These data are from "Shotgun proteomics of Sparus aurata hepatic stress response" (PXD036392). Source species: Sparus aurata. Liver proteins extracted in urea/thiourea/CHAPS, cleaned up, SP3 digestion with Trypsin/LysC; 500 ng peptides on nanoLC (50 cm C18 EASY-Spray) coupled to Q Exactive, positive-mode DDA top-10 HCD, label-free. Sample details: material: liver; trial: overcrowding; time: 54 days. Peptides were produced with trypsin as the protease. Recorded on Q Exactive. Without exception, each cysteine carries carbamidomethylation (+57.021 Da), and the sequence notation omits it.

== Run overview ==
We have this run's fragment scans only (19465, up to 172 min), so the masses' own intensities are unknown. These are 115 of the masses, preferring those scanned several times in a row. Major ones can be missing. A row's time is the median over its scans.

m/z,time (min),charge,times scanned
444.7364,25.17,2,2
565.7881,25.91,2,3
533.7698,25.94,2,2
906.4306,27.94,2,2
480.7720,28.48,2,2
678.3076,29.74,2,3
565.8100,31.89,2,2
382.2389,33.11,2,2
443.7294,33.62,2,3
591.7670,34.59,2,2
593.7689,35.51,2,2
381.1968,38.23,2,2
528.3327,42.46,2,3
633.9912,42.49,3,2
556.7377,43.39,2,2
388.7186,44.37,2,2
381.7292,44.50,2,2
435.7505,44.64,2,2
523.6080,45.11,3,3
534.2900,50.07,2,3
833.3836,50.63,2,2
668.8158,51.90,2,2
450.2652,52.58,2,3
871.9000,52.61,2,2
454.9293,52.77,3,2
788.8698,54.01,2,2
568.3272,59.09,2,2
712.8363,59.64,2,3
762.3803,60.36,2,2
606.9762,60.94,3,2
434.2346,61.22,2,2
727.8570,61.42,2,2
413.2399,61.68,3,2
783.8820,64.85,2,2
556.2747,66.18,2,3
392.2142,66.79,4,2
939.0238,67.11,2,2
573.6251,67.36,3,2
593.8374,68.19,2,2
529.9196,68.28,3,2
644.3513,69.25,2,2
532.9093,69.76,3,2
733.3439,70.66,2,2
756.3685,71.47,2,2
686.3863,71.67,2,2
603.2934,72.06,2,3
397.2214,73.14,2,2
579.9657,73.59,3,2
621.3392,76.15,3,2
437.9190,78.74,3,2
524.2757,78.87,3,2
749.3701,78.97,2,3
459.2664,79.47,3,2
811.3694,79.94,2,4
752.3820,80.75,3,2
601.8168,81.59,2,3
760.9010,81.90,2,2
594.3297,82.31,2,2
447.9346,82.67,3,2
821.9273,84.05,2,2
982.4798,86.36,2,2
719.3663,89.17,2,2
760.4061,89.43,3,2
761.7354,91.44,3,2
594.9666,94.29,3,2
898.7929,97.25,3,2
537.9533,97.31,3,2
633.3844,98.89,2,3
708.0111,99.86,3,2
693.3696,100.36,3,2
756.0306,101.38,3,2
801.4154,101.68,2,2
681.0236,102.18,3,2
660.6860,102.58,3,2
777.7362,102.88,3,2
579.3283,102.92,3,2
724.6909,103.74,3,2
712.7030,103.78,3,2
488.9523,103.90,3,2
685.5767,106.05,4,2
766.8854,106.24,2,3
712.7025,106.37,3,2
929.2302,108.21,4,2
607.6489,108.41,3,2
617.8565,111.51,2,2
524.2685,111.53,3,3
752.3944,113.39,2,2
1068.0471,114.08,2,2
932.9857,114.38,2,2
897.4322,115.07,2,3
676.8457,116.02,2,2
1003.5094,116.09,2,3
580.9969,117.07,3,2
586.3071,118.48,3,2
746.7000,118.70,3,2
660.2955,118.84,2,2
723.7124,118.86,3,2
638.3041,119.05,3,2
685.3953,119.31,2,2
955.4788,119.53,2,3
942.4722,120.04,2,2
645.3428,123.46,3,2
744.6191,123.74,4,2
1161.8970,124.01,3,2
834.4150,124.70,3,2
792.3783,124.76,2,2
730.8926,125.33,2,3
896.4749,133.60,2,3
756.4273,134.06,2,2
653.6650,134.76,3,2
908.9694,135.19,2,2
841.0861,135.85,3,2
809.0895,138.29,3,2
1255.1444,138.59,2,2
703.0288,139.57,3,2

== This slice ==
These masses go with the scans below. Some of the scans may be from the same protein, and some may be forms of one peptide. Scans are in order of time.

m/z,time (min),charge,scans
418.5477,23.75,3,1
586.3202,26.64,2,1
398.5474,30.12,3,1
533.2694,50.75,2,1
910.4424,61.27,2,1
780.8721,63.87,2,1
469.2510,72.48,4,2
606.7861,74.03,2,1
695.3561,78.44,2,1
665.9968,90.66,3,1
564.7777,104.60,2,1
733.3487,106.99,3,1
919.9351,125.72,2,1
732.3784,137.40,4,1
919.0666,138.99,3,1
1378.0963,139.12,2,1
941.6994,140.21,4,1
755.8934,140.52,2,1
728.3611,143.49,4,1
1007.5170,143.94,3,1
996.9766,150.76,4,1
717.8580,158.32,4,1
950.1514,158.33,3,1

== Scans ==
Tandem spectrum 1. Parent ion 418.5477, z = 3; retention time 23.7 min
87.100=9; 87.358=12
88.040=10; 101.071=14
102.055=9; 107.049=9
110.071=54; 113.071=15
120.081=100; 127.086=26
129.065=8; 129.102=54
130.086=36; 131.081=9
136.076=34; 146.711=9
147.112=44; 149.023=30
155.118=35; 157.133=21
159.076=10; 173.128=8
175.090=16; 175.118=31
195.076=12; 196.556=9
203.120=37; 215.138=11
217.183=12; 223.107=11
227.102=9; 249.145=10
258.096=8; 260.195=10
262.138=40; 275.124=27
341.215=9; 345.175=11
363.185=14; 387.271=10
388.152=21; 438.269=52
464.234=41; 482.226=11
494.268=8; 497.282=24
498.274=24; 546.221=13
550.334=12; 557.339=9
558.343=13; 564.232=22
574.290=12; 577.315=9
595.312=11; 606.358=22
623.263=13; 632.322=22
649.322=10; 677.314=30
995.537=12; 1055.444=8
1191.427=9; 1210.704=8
Interpretation: HHMTGLITTDK
Estimated confidence: 99%
Also possible: none in contention
Protein: NODAL modulator 1 (NOMO2, A0A671U6Y2)
Matched peaks: 110.07 immonium H, 129.10 y1-H2O, 147.11 y1, 464.23 y4, 262.14 y2, 130.09 y1-NH3, 677.31 b6, 275.12 b2, 564.23 b5, 388.15 b3-H2O, 363.19 y3, 546.22 b5-H2O, 345.18 y3-H2O, 649.32 a6, 88.04 immonium D, 577.32 y5

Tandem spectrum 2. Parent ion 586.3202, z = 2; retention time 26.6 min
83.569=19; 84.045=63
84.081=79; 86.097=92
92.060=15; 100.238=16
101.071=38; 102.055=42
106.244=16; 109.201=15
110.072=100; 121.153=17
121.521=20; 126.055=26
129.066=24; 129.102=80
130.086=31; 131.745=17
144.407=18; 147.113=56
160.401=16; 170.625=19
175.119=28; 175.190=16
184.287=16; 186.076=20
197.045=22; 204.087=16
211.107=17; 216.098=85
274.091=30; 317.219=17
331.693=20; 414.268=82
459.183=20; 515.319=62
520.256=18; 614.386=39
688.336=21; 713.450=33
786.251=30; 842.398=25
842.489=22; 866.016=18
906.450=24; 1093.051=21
Interpretation: TNNEVVTPVAK
Estimated confidence: 99%
Also possible: none in contention
Protein: threonine--tRNA ligase (tars3, A0A671XXS6)
Matched peaks: 216.10 b2, 414.27 y4, 129.10 y1-H2O, 84.08 immonium K-NH3, 84.05 immonium E-H2O, 515.32 y5, 147.11 y1, 102.06 immonium E, 614.39 y6, 713.45 y7, 130.09 y1-NH3, 842.49 y8, 459.18 b4, 317.22 y3

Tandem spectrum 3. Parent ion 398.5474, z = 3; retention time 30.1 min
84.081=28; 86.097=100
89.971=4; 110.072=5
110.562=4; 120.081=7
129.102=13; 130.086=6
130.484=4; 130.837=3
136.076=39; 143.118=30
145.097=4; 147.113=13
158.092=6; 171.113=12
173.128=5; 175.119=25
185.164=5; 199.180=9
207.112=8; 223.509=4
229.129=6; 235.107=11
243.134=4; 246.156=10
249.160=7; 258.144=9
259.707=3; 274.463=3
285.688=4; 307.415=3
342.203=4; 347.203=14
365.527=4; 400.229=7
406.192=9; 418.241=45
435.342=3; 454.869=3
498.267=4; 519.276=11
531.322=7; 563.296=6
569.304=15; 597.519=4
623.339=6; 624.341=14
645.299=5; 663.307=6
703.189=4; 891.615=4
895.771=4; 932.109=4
Interpretation: KQGFDSLATAR
Estimated confidence: 99%
Also possible: none in contention
Protein: Epoxide hydrolase 1 (LOC115596303, A0A671YVR0)
Matched peaks: 86.10 immonium L/I, 418.24 y4, 84.08 immonium K-NH3, 175.12 y1, 347.20 y3, 246.16 y2, 400.23 y4-H2O, 120.08 b2-H2O++, 531.32 y5, 229.13 y2-NH3, 158.09 y1-NH3, 663.31 b6, 645.30 b6-H2O

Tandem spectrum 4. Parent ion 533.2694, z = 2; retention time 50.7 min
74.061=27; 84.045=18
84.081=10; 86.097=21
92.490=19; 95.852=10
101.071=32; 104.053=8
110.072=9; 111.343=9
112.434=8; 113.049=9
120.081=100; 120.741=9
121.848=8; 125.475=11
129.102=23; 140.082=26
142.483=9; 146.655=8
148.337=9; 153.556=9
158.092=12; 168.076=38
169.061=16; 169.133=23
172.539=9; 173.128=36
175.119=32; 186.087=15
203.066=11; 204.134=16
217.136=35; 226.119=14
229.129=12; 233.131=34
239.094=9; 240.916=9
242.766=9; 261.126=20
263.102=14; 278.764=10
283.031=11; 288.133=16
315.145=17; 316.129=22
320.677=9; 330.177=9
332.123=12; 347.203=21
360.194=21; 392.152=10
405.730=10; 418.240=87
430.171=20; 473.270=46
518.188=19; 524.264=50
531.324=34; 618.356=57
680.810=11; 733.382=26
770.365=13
Against scan 3, this peptide measures about 128.10 Da lighter. Recurring here: scan 3's y1, y3, y4 and y5.
Interpretation: QGFDSLATAR
Estimated confidence: 99%
Also possible: none in contention
Protein: Epoxide hydrolase 1 (LOC115596303, A0A671YVR0)
Matched peaks: 120.08 immonium F, 418.24 y4, 618.36 y6, 524.26 precursor-H2O++, 168.08 b2-H2O, 531.32 y5, 175.12 y1, 101.07 a1, 74.06 immonium T, 733.38 y7, 316.13 b3-NH3, 86.10 immonium L/I, 347.20 y3, 430.17 b4-H2O, 518.19 b5-NH3, 84.05 immonium Q-NH3, 315.15 b3-H2O, 169.06 b2-NH3, 186.09 b2, 263.10 int FD, 158.09 a2, 229.13 y2-NH3, 203.07 int DS, 330.18 y3-NH3

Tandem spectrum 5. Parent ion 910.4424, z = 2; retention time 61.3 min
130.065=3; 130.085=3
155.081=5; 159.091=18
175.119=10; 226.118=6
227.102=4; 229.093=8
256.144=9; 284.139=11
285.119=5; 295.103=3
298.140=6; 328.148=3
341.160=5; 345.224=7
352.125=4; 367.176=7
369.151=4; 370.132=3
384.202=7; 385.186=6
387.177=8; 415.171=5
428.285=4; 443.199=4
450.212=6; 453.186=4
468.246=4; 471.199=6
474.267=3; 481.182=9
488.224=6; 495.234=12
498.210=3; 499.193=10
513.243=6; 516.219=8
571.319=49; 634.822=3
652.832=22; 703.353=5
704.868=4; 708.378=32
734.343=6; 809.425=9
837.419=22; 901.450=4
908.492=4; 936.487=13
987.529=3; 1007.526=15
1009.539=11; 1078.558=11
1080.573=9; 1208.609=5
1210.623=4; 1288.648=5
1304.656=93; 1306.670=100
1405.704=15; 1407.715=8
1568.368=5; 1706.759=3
Interpretation: GGNWTPEAAVEHPEAVR
Estimated confidence: 99%
Also possible: none in contention
Protein: Betaine--homocysteine S-methyltransferase 1-like (LOC115582329, A0A671UZA2)
Matched peaks: 1304.66 y12, 571.32 y5, 708.38 y6, 652.83 y12++, 837.42 y7, 159.09 immonium W, 1405.70 y13, 1007.53 y9, 936.49 y8, 1078.56 y10, 499.19 b5-NH3, 175.12 y1, 229.09 b3, 387.18 a4, 516.22 b5, 367.18 int WTP-H2O, 345.22 y3, 298.14 int PEA, 488.22 a5, 385.19 int WTP, 415.17 b4, 703.35 y13++, 468.25 int PEAAV, 227.10 int PE, 498.21 b5-H2O, 474.27 y4, 328.15 int TPE

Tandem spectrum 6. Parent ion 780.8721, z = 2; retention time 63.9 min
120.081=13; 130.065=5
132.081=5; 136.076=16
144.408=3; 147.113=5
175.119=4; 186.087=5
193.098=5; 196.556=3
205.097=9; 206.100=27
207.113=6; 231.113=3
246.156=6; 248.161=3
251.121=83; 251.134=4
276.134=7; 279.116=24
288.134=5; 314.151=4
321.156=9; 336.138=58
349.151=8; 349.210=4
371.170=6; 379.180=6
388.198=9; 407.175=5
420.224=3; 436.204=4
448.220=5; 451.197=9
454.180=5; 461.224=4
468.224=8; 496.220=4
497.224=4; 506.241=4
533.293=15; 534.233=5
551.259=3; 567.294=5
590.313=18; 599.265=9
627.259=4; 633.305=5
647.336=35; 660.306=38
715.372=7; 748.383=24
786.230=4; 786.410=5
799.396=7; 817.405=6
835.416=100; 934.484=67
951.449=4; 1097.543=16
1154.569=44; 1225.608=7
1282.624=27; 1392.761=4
Interpretation: MFGAGYVSTGGPSTTK
Estimated confidence: 99%
Also possible: none in contention
Protein: phosphoethanolamine N-methyltransferase (pmt, A0A671VYI3)
Matched peaks: 835.42 y9, 251.12 a2, 934.48 y10, 336.14 b3, 1154.57 y12, 647.34 y7, 1282.62 y14, 279.12 b2, 748.38 y8, 590.31 y6, 1097.54 y11, 136.08 immonium Y, 533.29 y5, 120.08 immonium F, 205.10 int FG, 599.27 a6, 349.15 int GAGY, 276.13 int FGA, 1225.61 y13, 817.41 y9-H2O, 379.18 a4, 633.31 y14-NH3++, 407.18 b4, 147.11 y1, 186.09 int GAG, 349.21 y3, 627.26 b6, 248.16 y2

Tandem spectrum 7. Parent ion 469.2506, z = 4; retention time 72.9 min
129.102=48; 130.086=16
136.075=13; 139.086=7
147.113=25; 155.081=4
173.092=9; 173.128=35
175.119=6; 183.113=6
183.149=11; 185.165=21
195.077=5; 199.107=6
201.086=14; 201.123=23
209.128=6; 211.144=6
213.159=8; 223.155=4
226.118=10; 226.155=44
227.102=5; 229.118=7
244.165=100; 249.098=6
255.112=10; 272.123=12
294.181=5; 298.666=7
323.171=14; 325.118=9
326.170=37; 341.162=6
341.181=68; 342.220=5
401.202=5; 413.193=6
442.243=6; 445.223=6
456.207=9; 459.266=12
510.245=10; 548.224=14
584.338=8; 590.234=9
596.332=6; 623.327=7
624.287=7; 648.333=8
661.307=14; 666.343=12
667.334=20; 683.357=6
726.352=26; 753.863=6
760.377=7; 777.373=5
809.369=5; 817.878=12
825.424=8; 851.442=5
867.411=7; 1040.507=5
Interpretation: NPFQHIVEPLDPKDPK
Estimated confidence: 90%
Also possible: none in contention
Protein: Cytoplasmic aconitate hydratase (ACO1, A0A671UBD4)
Matched peaks: 244.17 y2, 341.18 y3-H2O, 129.10 y1-H2O, 226.16 y2-H2O, 326.17 int VEP, 147.11 y1, 130.09 y1-NH3, 666.34 int PLDPKD, 510.25 int PFQH, 456.21 int DPKD, 584.34 y5, 624.29 b5, 623.33 int PFQHI, 341.16 b3-H2O, 413.19 int FQH, 195.08 b2-NH3

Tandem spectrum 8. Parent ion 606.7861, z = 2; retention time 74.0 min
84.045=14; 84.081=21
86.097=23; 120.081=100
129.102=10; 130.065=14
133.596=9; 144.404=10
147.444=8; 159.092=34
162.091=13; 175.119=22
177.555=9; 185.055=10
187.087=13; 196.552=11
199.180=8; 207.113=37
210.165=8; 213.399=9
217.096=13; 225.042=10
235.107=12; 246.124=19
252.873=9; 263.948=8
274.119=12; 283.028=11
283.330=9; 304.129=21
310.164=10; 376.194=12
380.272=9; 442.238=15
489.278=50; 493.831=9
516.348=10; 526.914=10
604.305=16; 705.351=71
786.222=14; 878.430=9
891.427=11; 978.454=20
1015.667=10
Interpretation: FSSWTDLSNR
Estimated confidence: 99%
Also possible: none in contention
Protein: Epoxide hydrolase 1 (LOC115596303, A0A671YVR0)
Matched peaks: 120.08 immonium F, 705.35 y6, 489.28 y4, 207.11 a2, 159.09 immonium W, 86.10 immonium L/I, 175.12 y1, 304.13 b3-H2O, 978.45 y8, 246.12 int SW-CO, 604.31 y5, 217.10 b2-H2O, 235.11 b2, 274.12 int SW, 376.19 y3, 891.43 y7

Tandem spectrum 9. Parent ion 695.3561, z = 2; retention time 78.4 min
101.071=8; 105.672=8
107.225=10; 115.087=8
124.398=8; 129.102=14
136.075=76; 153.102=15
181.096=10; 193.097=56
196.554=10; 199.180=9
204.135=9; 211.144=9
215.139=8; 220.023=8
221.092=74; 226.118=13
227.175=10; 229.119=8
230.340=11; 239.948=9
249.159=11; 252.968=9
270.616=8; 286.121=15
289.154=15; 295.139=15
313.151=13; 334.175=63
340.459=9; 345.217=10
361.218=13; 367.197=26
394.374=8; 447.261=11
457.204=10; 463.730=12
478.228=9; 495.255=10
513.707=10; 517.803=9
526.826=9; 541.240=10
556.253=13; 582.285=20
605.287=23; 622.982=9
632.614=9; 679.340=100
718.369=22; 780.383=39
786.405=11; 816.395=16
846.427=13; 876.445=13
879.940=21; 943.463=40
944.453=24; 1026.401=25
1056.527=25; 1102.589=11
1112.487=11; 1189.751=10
Interpretation: GYILYTPSQYGK
Estimated confidence: 99%
Also possible: none in contention
Protein: phosphoethanolamine N-methyltransferase (pmt, A0A671VYI3)
Matched peaks: 679.34 y6, 136.08 immonium Y, 221.09 b2, 334.18 b3, 193.10 a2, 943.46 y8, 780.38 y7, 367.20 y3, 1056.53 y9, 582.29 y5, 295.14 int PSQ-H2O, 129.10 y1-H2O, 313.15 int PSQ, 447.26 b4, 227.18 int IL, 495.26 y4, 204.14 y2, 199.18 int IL-CO, 478.23 y4-NH3, 101.07 immonium Q
Looks chimeric with: YCGYRPDNIPQLEDVSR [z=3] - 361.22 y3, 605.29 y5, 718.37 y6, 846.43 y7, 1026.40 b8

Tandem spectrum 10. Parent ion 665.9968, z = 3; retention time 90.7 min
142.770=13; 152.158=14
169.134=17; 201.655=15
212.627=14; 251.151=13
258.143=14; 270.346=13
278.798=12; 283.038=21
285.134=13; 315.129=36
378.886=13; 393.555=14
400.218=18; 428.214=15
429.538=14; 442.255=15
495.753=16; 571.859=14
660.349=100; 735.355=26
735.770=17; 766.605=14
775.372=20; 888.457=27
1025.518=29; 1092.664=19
Interpretation: AGADIVGINCHLDPMTGVR
Estimated confidence: 90%
Also possible: none in contention
Protein: Betaine--homocysteine S-methyltransferase 1-like (LOC115582329, A0A671UZA2)
Matched peaks: 660.35 y6, 315.13 b4, 1025.52 y9, 888.46 y8, 735.36 y13++, 775.37 y7, 400.22 a5, 428.21 b5, 258.14 int TGV, 251.15 int HL

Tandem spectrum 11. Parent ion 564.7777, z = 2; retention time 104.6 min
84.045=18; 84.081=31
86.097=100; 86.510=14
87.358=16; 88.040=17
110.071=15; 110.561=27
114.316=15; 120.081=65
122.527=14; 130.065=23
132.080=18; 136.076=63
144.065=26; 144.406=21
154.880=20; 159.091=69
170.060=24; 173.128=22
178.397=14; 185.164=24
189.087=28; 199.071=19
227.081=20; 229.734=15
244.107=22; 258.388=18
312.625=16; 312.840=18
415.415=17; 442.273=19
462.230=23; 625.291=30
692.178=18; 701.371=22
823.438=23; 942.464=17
Interpretation: WGLFYATRD
Estimated confidence: 99%
Also possible: none in contention
Protein: phosphoethanolamine N-methyltransferase (pmt, A0A671VYI3)
Matched peaks: 86.10 immonium L/I, 159.09 immonium W, 120.08 immonium F, 136.08 immonium Y, 625.29 y5, 462.23 y4, 244.11 b2, 942.46 y8, 88.04 immonium D

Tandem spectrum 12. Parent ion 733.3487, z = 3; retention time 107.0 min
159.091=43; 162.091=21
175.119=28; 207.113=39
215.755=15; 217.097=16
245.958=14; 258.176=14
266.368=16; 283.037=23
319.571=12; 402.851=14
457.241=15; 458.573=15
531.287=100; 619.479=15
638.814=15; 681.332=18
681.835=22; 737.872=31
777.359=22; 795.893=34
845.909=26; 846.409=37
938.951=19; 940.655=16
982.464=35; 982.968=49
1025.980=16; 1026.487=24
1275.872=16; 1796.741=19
Interpretation: FSSWTDLSNRNLMDGGLER
Estimated confidence: 99%
Also possible: none in contention
Protein: Epoxide hydrolase 1 (LOC115596303, A0A671YVR0)
Matched peaks: 531.29 y5, 982.97 y17++ 13C, 159.09 immonium W, 207.11 a2, 846.41 y15++ 13C, 982.46 y17++, 737.87 y13++, 175.12 y1, 845.91 y15++, 1026.49 y18++ 13C, 681.84 y12++ 13C, 777.36 y7, 938.95 y16++, 681.33 y12++, 1025.98 y18++, 217.10 b2-H2O, 457.24 y4-NH3

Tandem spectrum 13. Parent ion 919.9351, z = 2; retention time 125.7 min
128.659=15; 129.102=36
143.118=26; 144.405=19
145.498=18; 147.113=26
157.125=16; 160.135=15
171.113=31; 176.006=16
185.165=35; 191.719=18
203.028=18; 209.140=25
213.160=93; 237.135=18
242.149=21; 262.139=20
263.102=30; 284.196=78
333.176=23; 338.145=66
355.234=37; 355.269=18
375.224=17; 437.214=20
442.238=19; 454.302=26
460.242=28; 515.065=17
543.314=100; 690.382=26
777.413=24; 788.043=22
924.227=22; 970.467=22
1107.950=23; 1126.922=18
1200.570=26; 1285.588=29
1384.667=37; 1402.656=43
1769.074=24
Interpretation: AEHVTAVDFMESFVEK
Estimated confidence: 90%
Also possible: none in contention
Protein: phosphoethanolamine N-methyltransferase (pmt, A0A671VYI3)
Matched peaks: 338.15 b3, 1402.66 y12, 129.10 y1-H2O, 147.11 y1, 970.47 b9, 437.21 b4, 375.22 y3

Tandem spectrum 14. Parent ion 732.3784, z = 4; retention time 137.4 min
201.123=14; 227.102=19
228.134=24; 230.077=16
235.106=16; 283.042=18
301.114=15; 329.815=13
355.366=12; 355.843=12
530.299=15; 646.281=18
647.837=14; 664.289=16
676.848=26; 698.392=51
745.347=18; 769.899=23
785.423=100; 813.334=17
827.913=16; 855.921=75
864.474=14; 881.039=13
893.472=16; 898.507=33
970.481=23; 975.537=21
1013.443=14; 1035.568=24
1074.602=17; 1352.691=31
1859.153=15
Interpretation: SINDAYVLLNLGDSVTTDHISPAGNIAR
Estimated confidence: 90%
Also possible: none in contention
Protein: Cytoplasmic aconitate hydratase (ACO1, A0A671UBD4)
Matched peaks: 785.42 y8, 855.92 y17++, 698.39 y7, 898.51 y9, 1352.69 y13, 676.85 y13++, 228.13 int IN, 1035.57 y10, 769.90 y15++, 646.28 b6-H2O, 745.35 b7-H2O, 664.29 b6, 235.11 int AY, 230.08 int ND, 301.11 int NDA, 530.30 y5, 201.12 b2

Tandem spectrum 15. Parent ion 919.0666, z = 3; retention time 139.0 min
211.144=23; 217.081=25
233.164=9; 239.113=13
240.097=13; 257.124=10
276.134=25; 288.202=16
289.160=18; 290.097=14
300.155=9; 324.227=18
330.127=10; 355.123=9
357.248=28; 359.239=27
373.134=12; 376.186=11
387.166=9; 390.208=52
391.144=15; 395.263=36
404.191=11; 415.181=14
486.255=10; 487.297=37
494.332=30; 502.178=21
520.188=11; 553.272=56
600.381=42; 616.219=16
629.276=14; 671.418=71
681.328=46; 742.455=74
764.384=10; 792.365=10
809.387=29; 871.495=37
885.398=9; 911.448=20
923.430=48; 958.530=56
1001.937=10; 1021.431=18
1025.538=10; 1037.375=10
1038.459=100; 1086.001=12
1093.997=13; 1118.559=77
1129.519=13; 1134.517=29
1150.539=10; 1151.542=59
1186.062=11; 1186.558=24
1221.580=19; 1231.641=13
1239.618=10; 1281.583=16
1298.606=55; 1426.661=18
Interpretation: SSDTENGFDTFQQFLDNQQYTNR
Estimated confidence: 99%
Also possible: none in contention
Protein: phosphoethanolamine N-methyltransferase (pmt, A0A671VYI3)
Matched peaks: 1038.46 y8, 1151.54 y9, 553.27 y4, 1298.61 y10, 390.21 y3, 923.43 y7, 681.33 y5, 809.39 y6, 1134.52 y9-NH3, 217.08 int DT, 276.13 int FQ, 502.18 b5-H2O, 1021.43 y8-NH3, 289.16 y2, 1426.66 y11, 616.22 b6-H2O, 1281.58 y10-NH3, 391.14 b4, 290.10 b3, 373.13 b4-H2O, 404.19 int FQQ, 376.19 int FLD, 520.19 b5, 257.12 int QQ, 792.37 y6-NH3, 1037.38 b10-NH3
Looks chimeric with: LADDVDLEQVANETHGHVGADLAALCSEAALQAIR [z=4] - 288.20 y2, 300.16 b3, 359.24 y3, 415.18 b4, 487.30 y4, 600.38 y5, 629.28 b6, 671.42 y6, 742.46 y7, 871.50 y8, 958.53 y9, 1118.56 y10, 1231.64 y11

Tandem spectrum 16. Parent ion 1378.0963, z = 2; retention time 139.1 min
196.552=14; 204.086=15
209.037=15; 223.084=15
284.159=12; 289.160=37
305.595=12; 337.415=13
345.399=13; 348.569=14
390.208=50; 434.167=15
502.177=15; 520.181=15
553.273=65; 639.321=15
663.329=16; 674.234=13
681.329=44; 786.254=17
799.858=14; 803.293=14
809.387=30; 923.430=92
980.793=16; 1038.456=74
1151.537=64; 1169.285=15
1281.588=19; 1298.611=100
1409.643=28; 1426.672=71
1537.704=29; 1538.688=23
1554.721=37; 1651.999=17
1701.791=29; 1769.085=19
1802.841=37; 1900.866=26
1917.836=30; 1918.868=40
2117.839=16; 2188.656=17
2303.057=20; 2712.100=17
Same neutral mass as scan 15, in a different charge state and at about the same time. Recurring here: scan 15's y4, y5, y6, y7, y8, y9, y10 and y11.
Interpretation: SSDTENGFDTFQQFLDNQQYTNR
Estimated confidence: 99%
Also possible: none in contention
Protein: phosphoethanolamine N-methyltransferase (pmt, A0A671VYI3)
Matched peaks: 1298.61 y10, 923.43 y7, 1038.46 y8, 1426.67 y11, 553.27 y4, 1151.54 y9, 390.21 y3, 681.33 y5, 289.16 y2, 1802.84 y14, 1554.72 y12, 809.39 y6, 1537.70 y12-NH3, 1701.79 y13, 1409.64 y11-NH3, 1281.59 y10-NH3, 434.17 int NGFD, 520.18 b5, 502.18 b5-H2O

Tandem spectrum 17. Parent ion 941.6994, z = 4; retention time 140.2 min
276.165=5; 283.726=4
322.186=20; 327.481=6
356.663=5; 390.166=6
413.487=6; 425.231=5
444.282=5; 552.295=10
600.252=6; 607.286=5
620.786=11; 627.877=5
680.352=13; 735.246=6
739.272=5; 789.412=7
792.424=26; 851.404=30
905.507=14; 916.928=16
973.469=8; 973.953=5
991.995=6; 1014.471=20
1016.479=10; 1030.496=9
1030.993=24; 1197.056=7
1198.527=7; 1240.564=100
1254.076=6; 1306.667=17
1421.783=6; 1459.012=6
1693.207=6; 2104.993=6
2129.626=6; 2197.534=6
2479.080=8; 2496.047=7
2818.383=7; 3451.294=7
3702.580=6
Interpretation: AHLMVQPLGFHTPECNLGGYTSLPEYPFAMETR
Estimated confidence: 90%
Also possible: none in contention
Protein: a variant or close relative of Betaine--homocysteine S-methyltransferase 1-like (LOC115582329, A0A671UZA2)
Matched peaks: 1240.56 y10, 851.40 y7, 1014.47 y8, 322.19 b3, 916.93 b16++, 680.35 b6, 620.79 y10++, 552.30 b5, 1030.50 b19++, 973.47 b17++, 1197.06 b22-H2O++, 390.17 int PEY, 607.29 y5, 276.17 y2

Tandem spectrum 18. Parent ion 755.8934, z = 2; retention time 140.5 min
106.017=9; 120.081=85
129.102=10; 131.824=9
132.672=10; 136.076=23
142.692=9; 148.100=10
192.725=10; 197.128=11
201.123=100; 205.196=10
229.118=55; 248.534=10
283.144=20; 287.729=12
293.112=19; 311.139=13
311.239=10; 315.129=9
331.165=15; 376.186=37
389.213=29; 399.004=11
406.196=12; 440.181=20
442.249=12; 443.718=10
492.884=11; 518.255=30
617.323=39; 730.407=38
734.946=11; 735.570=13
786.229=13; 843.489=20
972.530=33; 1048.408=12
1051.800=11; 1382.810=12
Interpretation: DIFYEILVENQK
Estimated confidence: 99%
Also possible: none in contention
Protein: PYD and CARD domain containing (LOC115567534, A0A671Y314)
Matched peaks: 201.12 a2, 120.08 immonium F, 229.12 b2, 617.32 y5, 730.41 y6, 376.19 b3, 972.53 y8, 518.26 y4, 389.21 y3, 136.08 immonium Y, 843.49 y7, 283.14 int FY-CO, 440.18 int FYE, 293.11 int YE, 311.14 int FY, 406.20 int YEI, 129.10 y1-H2O

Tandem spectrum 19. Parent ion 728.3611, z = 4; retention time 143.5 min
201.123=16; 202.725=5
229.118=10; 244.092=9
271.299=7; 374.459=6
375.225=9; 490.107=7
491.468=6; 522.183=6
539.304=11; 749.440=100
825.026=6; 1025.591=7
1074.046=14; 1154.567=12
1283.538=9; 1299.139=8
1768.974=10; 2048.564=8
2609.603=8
Interpretation: LDSSSIYDELRENFSEYLPLHVQR
Estimated confidence: 60%
Also possible: none in contention
Protein: Tripeptidyl-peptidase 2 (TPP2, A0A671TKE1), if the peptide is right
Matched peaks: 749.44 y6, 201.12 a2, 1154.57 y18++, 539.30 y4, 229.12 b2, 244.09 int EN, 375.23 y6++, 1025.59 y8

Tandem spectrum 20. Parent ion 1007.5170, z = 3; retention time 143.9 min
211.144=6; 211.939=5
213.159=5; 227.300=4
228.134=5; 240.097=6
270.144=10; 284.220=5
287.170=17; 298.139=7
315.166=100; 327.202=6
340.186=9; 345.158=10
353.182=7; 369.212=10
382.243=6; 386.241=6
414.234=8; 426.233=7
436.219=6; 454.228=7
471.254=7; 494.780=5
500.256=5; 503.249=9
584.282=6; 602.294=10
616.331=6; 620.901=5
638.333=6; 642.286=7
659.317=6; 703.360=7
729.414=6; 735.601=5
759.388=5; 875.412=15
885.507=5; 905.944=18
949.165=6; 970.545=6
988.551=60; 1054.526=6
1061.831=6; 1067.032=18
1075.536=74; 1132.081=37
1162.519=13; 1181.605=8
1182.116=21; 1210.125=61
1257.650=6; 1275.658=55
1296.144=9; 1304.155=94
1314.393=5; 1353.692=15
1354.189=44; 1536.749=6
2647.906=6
Interpretation: SNLVGMGVIPLEYLSGDTADSLGLTGRER
Estimated confidence: 90%
Also possible: none in contention
Protein: Cytoplasmic aconitate hydratase (ACO1, A0A671UBD4)
Matched peaks: 315.17 b3, 1304.16 y25++, 1075.54 y20++, 1210.13 y23++, 988.55 y9, 1275.66 y12, 1354.19 y26++ 13C, 1132.08 y21++, 905.94 y17++, 1067.03 y20-NH3++, 287.17 a3, 1353.69 y26++, 345.16 int VGMG, 602.29 b6, 340.19 int PLE, 503.25 int PLEY, 414.23 b4, 1181.61 y22++, 703.36 int PLEYLS, 298.14 b3-NH3, 454.23 b5-NH3, 642.29 b7-NH3, 471.25 b5, 1257.65 y12-H2O, 327.20 int NLV, 386.24 a4, 616.33 int PLEYL, 211.14 int IP, 638.33 y12++, 970.55 y9-H2O, 584.28 b6-H2O, 659.32 b7, 500.26 y4-NH3, 228.13 int NL, 494.78 y9++, 213.16 int LV

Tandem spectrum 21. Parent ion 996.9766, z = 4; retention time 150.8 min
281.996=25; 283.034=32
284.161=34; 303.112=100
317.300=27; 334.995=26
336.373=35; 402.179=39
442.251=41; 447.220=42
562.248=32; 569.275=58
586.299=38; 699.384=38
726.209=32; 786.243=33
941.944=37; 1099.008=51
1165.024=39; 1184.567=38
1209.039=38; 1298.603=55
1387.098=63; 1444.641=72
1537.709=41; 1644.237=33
Interpretation: GNMVLAILTSVLNDESMWETPHTFNPQHFLDQDGK
Estimated confidence: 90%
Also possible: none in contention
Protein: Cytochrome P450 2J6-like (LOC115591998, A0A671W4Q3)
Matched peaks: 303.11 b3, 1387.10 y23++, 569.28 b6-NH3, 1298.60 y11, 1099.01 y18++, 447.22 y4, 402.18 b4, 586.30 b6, 1184.57 y10, 699.38 b7, 562.25 y5

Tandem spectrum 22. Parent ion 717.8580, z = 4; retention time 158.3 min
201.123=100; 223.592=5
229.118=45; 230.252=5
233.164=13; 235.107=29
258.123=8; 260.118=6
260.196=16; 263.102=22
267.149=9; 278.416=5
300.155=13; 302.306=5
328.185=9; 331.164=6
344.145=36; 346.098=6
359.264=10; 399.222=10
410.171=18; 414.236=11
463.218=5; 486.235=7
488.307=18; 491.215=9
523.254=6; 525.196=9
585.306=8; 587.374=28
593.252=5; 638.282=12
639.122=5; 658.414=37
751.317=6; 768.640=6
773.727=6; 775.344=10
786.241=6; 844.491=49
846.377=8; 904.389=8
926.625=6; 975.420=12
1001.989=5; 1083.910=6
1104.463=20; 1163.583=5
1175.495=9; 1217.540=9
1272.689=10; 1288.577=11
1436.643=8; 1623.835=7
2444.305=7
Interpretation: DIDFFIAEFFDHVEEAVWAVEVLK
Estimated confidence: 99%
Also possible: none in contention
Protein: Betaine--homocysteine S-methyltransferase 1-like (LOC115582329, A0A671UZA2)
Matched peaks: 201.12 a2, 844.49 y7, 229.12 b2, 658.41 y6, 344.15 b3, 235.11 int DF-CO, 587.37 y5, 263.10 int DF, 410.17 int DFF, 488.31 y4, 260.20 y2, 300.16 int EAV, 638.28 b5, 414.24 y7-NH3++, 1272.69 y11, 399.22 int AVEV, 359.26 y3, 328.19 int VEV, 491.22 b4, 258.12 int WA, 1623.84 y14, 486.24 int EAVW, 523.25 int IDFF, 463.22 a4

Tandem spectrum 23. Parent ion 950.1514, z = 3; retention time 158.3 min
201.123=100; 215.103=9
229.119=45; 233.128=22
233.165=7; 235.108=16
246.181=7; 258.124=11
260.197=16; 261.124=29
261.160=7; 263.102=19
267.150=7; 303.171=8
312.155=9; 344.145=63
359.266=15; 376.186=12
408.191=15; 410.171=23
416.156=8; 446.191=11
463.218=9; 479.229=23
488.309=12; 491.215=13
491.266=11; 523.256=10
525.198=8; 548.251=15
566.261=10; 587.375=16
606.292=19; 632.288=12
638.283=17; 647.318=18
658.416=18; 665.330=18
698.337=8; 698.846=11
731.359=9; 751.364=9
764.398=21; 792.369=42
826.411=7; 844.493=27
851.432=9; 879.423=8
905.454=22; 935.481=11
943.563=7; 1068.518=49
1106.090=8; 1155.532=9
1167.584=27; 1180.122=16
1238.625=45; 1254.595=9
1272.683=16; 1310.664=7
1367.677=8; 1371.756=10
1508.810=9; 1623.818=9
Interpretation: DIDFFIVEFVDHVEEAVWAVEVLK
Estimated confidence: 99%
Also possible: none in contention
Protein: a variant or close relative of Betaine--homocysteine S-methyltransferase 1-like (LOC115582329, A0A671UZA2)
Matched peaks: 201.12 a2, 344.15 b3, 229.12 b2, 844.49 y7, 410.17 int DFF, 658.42 y6, 638.28 b5, 1272.68 y11, 260.20 y2, 587.38 y5, 359.27 y3, 491.22 b4, 376.19 int IDF, 488.31 y4, 1371.76 y12, 523.26 int IDFF, 463.22 a4, 1508.81 y13, 751.36 b6, 1106.09 y19++, 1310.66 y22++, 943.56 y8

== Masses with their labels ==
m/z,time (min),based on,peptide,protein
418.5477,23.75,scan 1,HHMTGLITTDK,NOMO2
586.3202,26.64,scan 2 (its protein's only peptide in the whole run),TNNEVVTPVAK,tars3 (rests on one peptide)
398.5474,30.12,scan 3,KQGFDSLATAR,Epoxide hydrolase 1 (A0A671YVR0)
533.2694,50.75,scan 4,QGFDSLATAR,Epoxide hydrolase 1 (A0A671YVR0)
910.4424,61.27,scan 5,GGNWTPEAAVEHPEAVR,Betaine--homocysteine S-methyltransferase 1-like (A0A671UZA2)
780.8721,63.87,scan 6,MFGAGYVSTGGPSTTK,pmt
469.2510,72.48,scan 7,NPFQHIVEPLDPKDPK,ACO1
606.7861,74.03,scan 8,FSSWTDLSNR,Epoxide hydrolase 1 (A0A671YVR0)
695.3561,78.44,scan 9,GYILYTPSQYGK,pmt
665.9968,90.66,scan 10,AGADIVGINCHLDPMTGVR,Betaine--homocysteine S-methyltransferase 1-like (A0A671UZA2)
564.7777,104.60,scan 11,WGLFYATRD,pmt
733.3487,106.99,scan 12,FSSWTDLSNRNLMDGGLER,Epoxide hydrolase 1 (A0A671YVR0)
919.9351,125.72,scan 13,AEHVTAVDFMESFVEK,pmt
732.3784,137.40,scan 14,SINDAYVLLNLGDSVTTDHISPAGNIAR,ACO1
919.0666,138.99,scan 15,SSDTENGFDTFQQFLDNQQYTNR,pmt
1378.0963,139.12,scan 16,SSDTENGFDTFQQFLDNQQYTNR,pmt
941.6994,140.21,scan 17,AHLMVQPLGFHTPECNLGGYTSLPEYPFAMETR,a variant or close relative of Betaine--homocysteine S-methyltransferase 1-like (A0A671UZA2)
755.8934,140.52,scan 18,DIFYEILVENQK,PYD and CARD domain containing (A0A671Y314)
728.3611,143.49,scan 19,LDSSSIYDELRENFSEYLPLHVQR (uncertain),"TPP2, if the peptide is right"
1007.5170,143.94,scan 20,SNLVGMGVIPLEYLSGDTADSLGLTGRER,ACO1
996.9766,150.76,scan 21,GNMVLAILTSVLNDESMWETPHTFNPQHFLDQDGK,Cytochrome P450 2J6-like (A0A671W4Q3)
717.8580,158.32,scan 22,DIDFFIAEFFDHVEEAVWAVEVLK,Betaine--homocysteine S-methyltransferase 1-like (A0A671UZA2)
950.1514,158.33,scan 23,DIDFFIVEFVDHVEEAVWAVEVLK,a variant or close relative of Betaine--homocysteine S-methyltransferase 1-like (A0A671UZA2)

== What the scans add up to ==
- Scans 3, 4, 8 and 12: 4 peptides of Epoxide hydrolase 1 (LOC115596303, A0A671YVR0). These scans cover residues 343-353 and 477-495 of its 602 residues.
- Scans 5, 10, 17, 22 and 23: 5 peptides of Betaine--homocysteine S-methyltransferase 1-like (LOC115582329, A0A671UZA2) or of its close relatives.
- Scans 6, 9, 11, 13, 15 and 16: 5 peptides of phosphoethanolamine N-methyltransferase (pmt, A0A671VYI3). These scans cover residues 71-86, 227-249, 257-272, 406-417 and 484-492 of its 492 residues.
- Scans 7, 14 and 20: 3 peptides of Cytoplasmic aconitate hydratase (ACO1, A0A671UBD4). These scans cover residues 16-31, 674-701 and 819-847 of its 903 residues.